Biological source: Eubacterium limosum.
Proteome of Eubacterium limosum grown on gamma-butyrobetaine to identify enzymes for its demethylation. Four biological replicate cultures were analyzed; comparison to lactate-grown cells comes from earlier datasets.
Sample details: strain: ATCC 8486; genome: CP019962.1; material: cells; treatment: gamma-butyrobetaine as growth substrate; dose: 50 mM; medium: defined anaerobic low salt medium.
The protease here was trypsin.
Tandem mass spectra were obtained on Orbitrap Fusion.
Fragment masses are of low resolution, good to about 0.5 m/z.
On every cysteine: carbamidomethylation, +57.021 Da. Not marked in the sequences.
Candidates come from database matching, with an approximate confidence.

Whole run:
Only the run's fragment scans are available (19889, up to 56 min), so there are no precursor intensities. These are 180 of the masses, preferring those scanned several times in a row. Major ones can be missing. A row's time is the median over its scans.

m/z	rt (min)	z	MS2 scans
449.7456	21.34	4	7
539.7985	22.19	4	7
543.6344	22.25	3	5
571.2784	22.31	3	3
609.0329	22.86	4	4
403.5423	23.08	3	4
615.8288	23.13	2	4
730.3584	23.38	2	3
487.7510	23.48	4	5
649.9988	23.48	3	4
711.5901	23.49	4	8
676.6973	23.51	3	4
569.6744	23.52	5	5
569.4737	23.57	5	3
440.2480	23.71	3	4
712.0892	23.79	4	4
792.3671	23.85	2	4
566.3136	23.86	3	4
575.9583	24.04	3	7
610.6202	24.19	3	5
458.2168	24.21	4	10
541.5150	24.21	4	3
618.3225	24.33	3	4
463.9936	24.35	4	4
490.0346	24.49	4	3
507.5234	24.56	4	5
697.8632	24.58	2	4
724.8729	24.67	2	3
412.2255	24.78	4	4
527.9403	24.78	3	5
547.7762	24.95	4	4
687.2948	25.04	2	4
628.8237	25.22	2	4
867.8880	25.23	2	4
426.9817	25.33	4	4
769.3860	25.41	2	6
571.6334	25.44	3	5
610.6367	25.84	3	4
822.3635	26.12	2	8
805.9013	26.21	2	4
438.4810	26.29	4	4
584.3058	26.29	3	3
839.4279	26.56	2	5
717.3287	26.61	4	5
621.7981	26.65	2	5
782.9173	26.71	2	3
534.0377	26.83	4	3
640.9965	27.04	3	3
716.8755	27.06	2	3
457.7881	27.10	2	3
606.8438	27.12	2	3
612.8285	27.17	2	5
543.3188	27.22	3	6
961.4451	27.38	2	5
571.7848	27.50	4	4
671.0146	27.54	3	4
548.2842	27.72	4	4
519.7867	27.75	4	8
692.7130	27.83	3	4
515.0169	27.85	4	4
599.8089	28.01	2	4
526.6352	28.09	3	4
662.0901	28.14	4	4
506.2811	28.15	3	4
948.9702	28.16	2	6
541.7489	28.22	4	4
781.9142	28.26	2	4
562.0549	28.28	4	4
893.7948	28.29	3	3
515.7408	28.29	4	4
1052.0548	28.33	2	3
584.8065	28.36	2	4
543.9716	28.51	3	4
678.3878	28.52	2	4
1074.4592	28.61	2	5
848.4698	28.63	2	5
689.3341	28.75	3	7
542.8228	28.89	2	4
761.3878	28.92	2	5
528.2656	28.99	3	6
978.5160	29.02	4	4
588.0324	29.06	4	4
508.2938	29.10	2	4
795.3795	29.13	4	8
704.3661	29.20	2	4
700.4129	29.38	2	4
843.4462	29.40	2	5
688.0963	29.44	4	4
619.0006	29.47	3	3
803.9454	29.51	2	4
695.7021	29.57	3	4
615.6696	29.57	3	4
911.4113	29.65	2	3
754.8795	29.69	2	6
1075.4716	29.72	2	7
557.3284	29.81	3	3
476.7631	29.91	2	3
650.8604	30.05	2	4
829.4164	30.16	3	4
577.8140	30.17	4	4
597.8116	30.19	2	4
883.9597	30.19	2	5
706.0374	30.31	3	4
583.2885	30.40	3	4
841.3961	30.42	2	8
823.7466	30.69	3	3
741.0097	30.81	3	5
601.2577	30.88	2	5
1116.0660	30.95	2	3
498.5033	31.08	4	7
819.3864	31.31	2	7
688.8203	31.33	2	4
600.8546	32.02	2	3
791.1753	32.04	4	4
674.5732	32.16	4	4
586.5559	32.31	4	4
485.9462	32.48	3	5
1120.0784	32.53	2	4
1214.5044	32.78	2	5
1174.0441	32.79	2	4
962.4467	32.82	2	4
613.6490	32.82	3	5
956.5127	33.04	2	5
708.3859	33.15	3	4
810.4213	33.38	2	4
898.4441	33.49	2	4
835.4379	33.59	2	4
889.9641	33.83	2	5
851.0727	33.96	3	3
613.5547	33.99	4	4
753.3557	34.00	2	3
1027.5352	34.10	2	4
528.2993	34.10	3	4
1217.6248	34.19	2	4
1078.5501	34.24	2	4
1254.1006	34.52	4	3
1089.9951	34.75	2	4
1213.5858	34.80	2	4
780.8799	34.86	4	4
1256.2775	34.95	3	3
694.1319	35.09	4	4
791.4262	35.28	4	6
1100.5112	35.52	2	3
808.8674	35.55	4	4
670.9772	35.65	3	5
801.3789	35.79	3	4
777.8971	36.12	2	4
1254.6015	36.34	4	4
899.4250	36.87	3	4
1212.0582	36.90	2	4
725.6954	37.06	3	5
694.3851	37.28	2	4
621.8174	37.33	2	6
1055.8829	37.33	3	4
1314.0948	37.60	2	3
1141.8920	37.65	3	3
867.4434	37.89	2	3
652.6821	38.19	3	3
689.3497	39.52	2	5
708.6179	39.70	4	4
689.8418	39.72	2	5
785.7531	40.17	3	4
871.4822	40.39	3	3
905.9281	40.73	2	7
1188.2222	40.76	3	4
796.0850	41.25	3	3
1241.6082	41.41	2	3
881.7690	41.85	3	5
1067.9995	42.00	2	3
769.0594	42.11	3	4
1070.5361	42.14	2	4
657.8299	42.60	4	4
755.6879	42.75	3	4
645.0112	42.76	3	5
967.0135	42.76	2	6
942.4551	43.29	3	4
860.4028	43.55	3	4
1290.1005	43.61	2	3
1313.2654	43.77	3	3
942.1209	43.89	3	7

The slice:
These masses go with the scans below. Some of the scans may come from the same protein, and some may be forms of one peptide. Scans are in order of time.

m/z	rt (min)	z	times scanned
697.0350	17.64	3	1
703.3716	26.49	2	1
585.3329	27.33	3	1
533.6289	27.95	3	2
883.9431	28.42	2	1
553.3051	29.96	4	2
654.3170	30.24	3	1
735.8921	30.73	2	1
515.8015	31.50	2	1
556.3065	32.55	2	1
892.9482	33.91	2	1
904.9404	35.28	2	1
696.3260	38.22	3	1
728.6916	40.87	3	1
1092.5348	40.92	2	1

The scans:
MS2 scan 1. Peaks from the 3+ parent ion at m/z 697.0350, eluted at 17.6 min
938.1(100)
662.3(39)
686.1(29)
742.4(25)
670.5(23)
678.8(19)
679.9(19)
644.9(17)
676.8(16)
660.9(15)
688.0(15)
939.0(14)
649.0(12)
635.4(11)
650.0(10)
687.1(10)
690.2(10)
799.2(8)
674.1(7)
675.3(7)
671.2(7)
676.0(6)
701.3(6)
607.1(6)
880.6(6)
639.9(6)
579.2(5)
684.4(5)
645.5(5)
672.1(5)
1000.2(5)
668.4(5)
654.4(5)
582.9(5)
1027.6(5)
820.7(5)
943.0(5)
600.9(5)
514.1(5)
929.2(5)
Top hit: TIDYILTDKPVGQFYTSK, high, 99%
Assignments:
514.1,y9++
635.4,y11++
676.8,y12-H2O++
686.1,y12++
701.3,b6-H2O
742.4,y13++
799.2,y14++
880.6,y15++
938.1,y16++

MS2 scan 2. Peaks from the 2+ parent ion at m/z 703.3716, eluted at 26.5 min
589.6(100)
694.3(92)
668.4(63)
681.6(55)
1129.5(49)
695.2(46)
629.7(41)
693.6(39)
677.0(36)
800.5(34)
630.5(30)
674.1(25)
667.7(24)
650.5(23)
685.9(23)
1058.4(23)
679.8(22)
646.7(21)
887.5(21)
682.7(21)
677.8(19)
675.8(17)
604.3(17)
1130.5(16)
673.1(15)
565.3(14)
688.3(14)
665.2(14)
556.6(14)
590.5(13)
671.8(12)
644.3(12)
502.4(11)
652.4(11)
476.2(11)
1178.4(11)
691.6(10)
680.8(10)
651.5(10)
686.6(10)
Top hit: LYAGNSPVQLTDK, high, 99%
Assignments:
476.2,y4
565.3,y11++
604.3,y5
694.3,precursor-H2O++
800.5,y7
887.5,y8
1129.5,y11
1130.5,y11 13C

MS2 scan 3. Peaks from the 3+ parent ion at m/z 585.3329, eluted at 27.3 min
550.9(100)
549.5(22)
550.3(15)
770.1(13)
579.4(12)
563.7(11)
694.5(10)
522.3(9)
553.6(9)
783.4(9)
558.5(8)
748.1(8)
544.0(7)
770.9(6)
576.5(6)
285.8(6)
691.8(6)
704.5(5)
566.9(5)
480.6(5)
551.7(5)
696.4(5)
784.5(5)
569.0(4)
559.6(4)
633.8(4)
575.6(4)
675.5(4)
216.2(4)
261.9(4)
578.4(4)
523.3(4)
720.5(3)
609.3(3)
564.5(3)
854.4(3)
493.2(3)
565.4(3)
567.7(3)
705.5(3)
Top hit: SKLDLTLTVSSSPHIR, fairly high, 90%
Assignments:
216.2,b2
522.3,y4
523.3,y4 13C
579.4,precursor-H2O+++
609.3,y5
696.4,y6
770.1,y14++
783.4,y7
784.5,y7 13C

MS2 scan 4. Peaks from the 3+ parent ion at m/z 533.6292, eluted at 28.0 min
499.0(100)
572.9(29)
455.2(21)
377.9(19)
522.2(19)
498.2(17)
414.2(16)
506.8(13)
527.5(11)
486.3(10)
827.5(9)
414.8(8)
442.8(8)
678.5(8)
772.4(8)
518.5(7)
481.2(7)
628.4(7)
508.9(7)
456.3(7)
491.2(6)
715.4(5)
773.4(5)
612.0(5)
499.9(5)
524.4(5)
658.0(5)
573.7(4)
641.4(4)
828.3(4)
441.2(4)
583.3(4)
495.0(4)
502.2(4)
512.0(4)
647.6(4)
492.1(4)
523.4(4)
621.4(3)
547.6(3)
Top hit: KGVPVFSGPFQPNPK, high, 99%
Assignments:
377.9,b8-H2O++
414.2,y7++
442.8,y8++
455.2,y4
456.3,y4 13C
481.2,b5
486.3,y9++
508.9,b10++
572.9,b11++
583.3,y5
621.4,b12++
628.4,b6
658.0,y12++
678.5,b13++
715.4,b7
772.4,b8
827.5,y7
828.3,y7 13C

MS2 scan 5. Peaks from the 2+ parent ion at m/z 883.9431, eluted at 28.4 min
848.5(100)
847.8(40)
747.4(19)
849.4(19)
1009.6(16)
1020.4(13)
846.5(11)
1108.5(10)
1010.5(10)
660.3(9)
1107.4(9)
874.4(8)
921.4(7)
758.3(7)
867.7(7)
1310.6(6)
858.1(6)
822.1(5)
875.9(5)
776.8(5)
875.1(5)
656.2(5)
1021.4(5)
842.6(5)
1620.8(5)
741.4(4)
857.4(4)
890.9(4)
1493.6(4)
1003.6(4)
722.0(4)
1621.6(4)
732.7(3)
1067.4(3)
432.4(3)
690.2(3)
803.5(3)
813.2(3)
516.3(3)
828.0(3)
Top hit: SQQEWVYVSGSQIQK, high, 99%
Assignments:
516.3,y4
660.3,y6
741.4,b6-NH3
747.4,y7
758.3,b6
846.5,y8
875.1,precursor-H2O++
921.4,b7
1003.6,b8-NH3
1009.6,y9
1010.5,y9 13C
1020.4,b8
1021.4,b8 13C
1107.4,b9
1108.5,y10
1620.8,b14
1621.6,b14 13C

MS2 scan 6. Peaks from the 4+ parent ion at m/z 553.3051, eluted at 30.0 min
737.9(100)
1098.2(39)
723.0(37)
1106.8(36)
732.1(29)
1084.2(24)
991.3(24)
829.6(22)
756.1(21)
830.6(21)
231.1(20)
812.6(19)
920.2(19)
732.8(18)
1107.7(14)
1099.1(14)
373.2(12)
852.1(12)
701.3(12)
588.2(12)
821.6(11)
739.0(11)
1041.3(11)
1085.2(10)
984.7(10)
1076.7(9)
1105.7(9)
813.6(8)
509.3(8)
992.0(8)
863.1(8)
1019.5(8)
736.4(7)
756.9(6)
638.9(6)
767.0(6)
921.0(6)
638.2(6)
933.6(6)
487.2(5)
Top hit: unidentified

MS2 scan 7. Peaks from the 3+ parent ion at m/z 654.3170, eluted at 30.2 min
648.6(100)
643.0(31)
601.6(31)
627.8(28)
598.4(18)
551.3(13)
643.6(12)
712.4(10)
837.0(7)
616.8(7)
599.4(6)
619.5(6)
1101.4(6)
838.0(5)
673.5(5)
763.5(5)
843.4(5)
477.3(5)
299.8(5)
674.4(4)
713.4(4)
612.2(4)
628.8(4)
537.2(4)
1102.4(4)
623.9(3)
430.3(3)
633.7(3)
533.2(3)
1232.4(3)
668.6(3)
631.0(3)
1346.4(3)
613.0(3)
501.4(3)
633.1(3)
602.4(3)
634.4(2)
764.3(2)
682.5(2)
Top hit: QCFGGLGHNFMNPALAAR, fairly high, 90%
Assignments:
299.8,y6++
430.3,y4
477.3,b9-H2O++
501.4,y5
533.2,b5-NH3
598.4,y6
599.4,y6 13C
648.6,precursor-H2O+++
682.5,b12++
712.4,y7
713.4,y7 13C
763.5,y15++
837.0,y16++
843.4,y8
1101.4,b10-NH3
1102.4,b10-NH3 13C

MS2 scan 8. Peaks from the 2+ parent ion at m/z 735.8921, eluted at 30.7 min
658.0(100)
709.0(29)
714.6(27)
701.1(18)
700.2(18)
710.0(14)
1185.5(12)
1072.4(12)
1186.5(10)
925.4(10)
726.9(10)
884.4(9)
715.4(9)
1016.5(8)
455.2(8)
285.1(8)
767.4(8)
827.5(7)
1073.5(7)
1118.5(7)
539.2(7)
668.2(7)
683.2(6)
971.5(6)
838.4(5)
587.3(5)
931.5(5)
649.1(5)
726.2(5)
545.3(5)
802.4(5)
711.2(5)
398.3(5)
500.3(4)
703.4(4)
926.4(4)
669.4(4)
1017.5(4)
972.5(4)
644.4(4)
Relative to scan 4, the neutral mass is about 128.10 Da lighter. Shared peaks include that scan's y4, y7 and y12++. Moved by the same mass: scan 4's b6 to 500.3 (b5 here), b7 to 587.3 (b6 here), b8 to 644.4 (b7 here).
Top hit: GVPVFSGPFQPNPK, fairly high, 90%
Assignments:
455.2,y4
500.3,b5
587.3,b6
644.4,b7
658.0,y12++
726.9,precursor-H2O++
827.5,y7
884.4,y8
971.5,y9
972.5,y9 13C
1016.5,b10
1017.5,b10 13C
1118.5,y10

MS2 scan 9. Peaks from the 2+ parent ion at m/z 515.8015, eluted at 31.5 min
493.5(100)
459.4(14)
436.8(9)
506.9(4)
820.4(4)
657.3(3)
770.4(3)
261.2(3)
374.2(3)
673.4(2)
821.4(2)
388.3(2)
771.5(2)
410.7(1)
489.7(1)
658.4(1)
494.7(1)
Top hit: IFPAIN(+0.98)LNK, fairly high, 90% or IPFAIN(+0.98)LNK, very low, 5%
The peaks leave doubt about the order of one residue pair.
Assignments (best match):
374.2,y3
459.4,y8++
506.9,precursor-H2O++
657.3,b6
658.4,b6 13C

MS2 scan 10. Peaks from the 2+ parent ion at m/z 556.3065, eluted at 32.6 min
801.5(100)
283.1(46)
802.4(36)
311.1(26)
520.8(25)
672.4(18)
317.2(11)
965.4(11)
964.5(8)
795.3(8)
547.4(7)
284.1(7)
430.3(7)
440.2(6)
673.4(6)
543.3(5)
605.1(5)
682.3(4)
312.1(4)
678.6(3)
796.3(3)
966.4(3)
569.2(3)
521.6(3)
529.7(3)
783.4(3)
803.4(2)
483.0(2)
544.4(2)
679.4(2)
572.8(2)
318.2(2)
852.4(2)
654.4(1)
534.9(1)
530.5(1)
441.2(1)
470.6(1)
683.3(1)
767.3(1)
Top hit: FYEEILGLK, high, 99%
Assignments:
283.1,a2
311.1,b2
317.2,y3
430.3,y4
440.2,b3
441.2,b3 13C
543.3,y5
544.4,y5 13C
547.4,precursor-H2O++
569.2,b4
672.4,y6
673.4,y6 13C
682.3,b5
683.3,b5 13C
783.4,y7-H2O
795.3,b6
796.3,b6 13C
801.5,y7
802.4,y7 13C
852.4,b7
964.5,y8
965.4,b8
966.4,b8 13C

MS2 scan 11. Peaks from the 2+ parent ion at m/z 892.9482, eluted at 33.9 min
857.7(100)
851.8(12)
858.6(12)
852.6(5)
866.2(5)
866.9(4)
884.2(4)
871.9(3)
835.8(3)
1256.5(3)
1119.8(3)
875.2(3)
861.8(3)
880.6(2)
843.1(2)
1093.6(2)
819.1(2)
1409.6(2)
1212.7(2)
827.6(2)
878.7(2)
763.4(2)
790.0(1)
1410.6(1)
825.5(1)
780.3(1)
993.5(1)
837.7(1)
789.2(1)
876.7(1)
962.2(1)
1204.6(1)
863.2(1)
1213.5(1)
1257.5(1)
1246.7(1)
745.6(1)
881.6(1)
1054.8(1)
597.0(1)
Top hit: ITNSLYTNTTHYPFL, fairly high, 90%
Assignments:
884.2,precursor-H2O++
1093.6,y9
1256.5,y10
1257.5,y10 13C

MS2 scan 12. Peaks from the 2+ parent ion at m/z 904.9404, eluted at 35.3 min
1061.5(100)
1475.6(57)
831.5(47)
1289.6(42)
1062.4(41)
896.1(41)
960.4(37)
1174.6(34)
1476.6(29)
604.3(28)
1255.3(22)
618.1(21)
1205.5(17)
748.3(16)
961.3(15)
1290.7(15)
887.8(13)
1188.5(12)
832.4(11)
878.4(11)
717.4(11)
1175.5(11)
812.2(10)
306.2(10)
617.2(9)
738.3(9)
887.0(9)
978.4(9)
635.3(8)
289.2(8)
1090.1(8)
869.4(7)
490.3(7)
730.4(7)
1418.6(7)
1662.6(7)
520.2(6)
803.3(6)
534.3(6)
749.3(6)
Top hit: WFGEDITENINTELK, high, 99%
Assignments:
306.2,a2
490.3,y4
520.2,b4
604.3,y5
617.2,b5-H2O
618.1,b5-NH3
635.3,b5
717.4,y6
730.4,b6-H2O
738.3,y13++
748.3,b6
749.3,b6 13C
812.2,y14++
831.5,y7
832.4,y7 13C
896.1,precursor-H2O++
960.4,y8
961.3,y8 13C
978.4,b8
1061.5,y9
1062.4,y9 13C
1174.6,y10
1175.5,y10 13C
1188.5,b10-NH3
1205.5,b10
1289.6,y11
1290.7,y11 13C
1418.6,y12
1475.6,y13
1476.6,y13 13C
1662.6,b14

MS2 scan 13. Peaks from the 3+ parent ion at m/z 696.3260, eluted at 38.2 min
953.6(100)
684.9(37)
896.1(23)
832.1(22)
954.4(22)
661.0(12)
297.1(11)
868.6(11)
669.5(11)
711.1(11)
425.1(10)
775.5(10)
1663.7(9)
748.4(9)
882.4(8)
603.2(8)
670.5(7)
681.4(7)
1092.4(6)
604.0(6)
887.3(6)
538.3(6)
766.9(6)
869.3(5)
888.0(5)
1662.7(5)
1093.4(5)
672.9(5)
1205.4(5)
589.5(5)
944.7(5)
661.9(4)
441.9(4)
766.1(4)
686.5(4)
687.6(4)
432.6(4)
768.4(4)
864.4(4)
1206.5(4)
Relative to scan 12, this peptide measures about 278.09 Da heavier. The peaks in common include scan 12's b6, b10 and b14. Shifted by that mass: scan 12's y4 to 768.4 (y6 here), y5 to 882.4 (y7 here).
Top hit: WFGEDITENINTELKDY, high, 99%
Assignments:
297.1,y2
425.1,y3
441.9,y7++
538.3,y4
603.2,b10++
711.1,b12++
748.4,b6
768.4,y6
775.5,b13++ or y13-H2O++
832.1,b14++
864.4,y7-H2O
868.6,y15-H2O++
882.4,y7
896.1,b15++
953.6,b16++
1092.4,b9
1093.4,b9 13C
1205.4,b10
1206.5,b10 13C
1662.7,b14

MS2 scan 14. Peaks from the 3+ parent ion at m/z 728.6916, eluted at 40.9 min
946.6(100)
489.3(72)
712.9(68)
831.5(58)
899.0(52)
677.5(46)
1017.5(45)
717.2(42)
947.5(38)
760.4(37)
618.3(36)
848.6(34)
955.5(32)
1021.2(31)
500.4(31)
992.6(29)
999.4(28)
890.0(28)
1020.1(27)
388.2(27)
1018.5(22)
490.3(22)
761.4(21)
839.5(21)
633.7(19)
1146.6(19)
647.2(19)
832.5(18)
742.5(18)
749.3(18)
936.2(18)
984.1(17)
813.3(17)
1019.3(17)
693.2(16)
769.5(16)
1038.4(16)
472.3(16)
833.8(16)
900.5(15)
Top hit: ISLGFEIASVEECMETLQK, high, 99%
Assignments:
388.2,y3
472.3,y4-NH3
489.3,y4
500.4,b10-H2O++
618.3,y5
633.7,y10++
647.2,b6
677.5,y11++
712.9,y12++
742.5,b7-H2O
749.3,y6
760.4,b7
761.4,b7 13C
769.5,y13++
831.5,b8
832.5,b8 13C
833.8,y14++
839.5,b15-H2O++
848.6,b15++
890.0,b16-H2O++
899.0,b16++
900.5,b9-H2O
936.2,y16++
946.6,b17-H2O++
955.5,b17++
992.6,y17++
1017.5,b10
1018.5,b10 13C
1038.4,y8
1146.6,b11

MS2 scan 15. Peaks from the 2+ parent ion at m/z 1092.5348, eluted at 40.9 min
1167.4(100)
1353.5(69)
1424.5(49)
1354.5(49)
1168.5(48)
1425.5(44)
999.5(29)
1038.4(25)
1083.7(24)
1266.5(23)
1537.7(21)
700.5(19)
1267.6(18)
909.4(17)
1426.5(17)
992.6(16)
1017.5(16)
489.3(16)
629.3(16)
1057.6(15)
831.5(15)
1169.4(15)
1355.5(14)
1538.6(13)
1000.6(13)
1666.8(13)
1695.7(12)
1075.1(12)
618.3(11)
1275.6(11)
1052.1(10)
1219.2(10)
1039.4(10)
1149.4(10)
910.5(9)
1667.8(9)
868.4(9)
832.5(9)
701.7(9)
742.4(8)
The same neutral mass as scan 14, in a different charge state and at about the same time. Shared peaks include that scan's b8, b10, y4, y5, y8 and y17++.
Top hit: ISLGFEIASVEECMETLQK, high, 99%
Assignments:
489.3,y4
618.3,y5
629.3,b6-H2O
742.4,b7-H2O
831.5,b8
832.5,b8 13C
909.4,y7
910.5,y7 13C
992.6,y17++
999.5,b10-H2O
1000.6,b10-H2O 13C
1017.5,b10
1038.4,y8
1039.4,y8 13C
1083.7,precursor-H2O++
1149.4,y9-H2O
1167.4,y9
1168.5,y9 13C
1266.5,y10
1267.6,y10 13C
1275.6,b12
1353.5,y11
1354.5,y11 13C
1424.5,y12
1425.5,y12 13C
1537.7,y13
1538.6,y13 13C
1666.8,y14
1667.8,y14 13C
1695.7,b15

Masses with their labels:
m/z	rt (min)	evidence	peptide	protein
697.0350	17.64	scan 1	TIDYILTDKPVGQFYTSK	Basic amino acid ABC transporter substrate-binding protein (A0AAC9W4E4)
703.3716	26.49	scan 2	LYAGNSPVQLTDK	rho
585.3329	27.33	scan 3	SKLDLTLTVSSSPHIR	rnfD
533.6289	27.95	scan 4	KGVPVFSGPFQPNPK	VOC family protein (A0ABT5UU17)
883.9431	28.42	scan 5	SQQEWVYVSGSQIQK	rho
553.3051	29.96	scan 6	no label	-
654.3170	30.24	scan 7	QCFGGLGHNFMNPALAAR	rnfD
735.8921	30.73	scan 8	GVPVFSGPFQPNPK	VOC family protein (A0ABT5UU17)
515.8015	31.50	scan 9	IFPAIN(+0.98)LNK	rho
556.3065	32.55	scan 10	FYEEILGLK	VOC family protein (A0ABT5UU17)
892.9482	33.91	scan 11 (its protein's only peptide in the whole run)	ITNSLYTNTTHYPFL	DUF4190 domain-containing protein (A0AAC9W2Y8) (rests on one peptide)
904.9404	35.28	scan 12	WFGEDITENINTELK	Basic amino acid ABC transporter substrate-binding protein (A0AAC9W4E4)
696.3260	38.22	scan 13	WFGEDITENINTELKDY	Basic amino acid ABC transporter substrate-binding protein (A0AAC9W4E4)
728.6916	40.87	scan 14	ISLGFEIASVEECMETLQK	VOC family protein (A0ABT5UU17)
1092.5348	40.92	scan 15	ISLGFEIASVEECMETLQK	VOC family protein (A0ABT5UU17)

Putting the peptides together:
- Scans 1, 12 and 13: 3 peptides of Basic amino acid ABC transporter substrate-binding protein (B2M23_17540, A0AAC9W4E4). These scans cover residues 188-205 and 257-273 of its 273 residues.
- Scans 2, 5 and 9: 3 peptides of Transcription termination factor Rho (rho, A0AAC9QTK4). These scans cover residues 175-189, 549-557 and 581-593 of its 617 residues.
- Scans 3 and 7: 2 peptides of Ion-translocating oxidoreductase complex subunit D (rnfD, A0AAC9QXP9). These scans cover residues 2-17 and 114-131 of its 326 residues.
- Scans 4, 8, 10, 14 and 15: 4 peptides of VOC family protein (PTZ04_19520, A0ABT5UU17). These scans cover residues 35-43 and 83-116 of its 136 residues.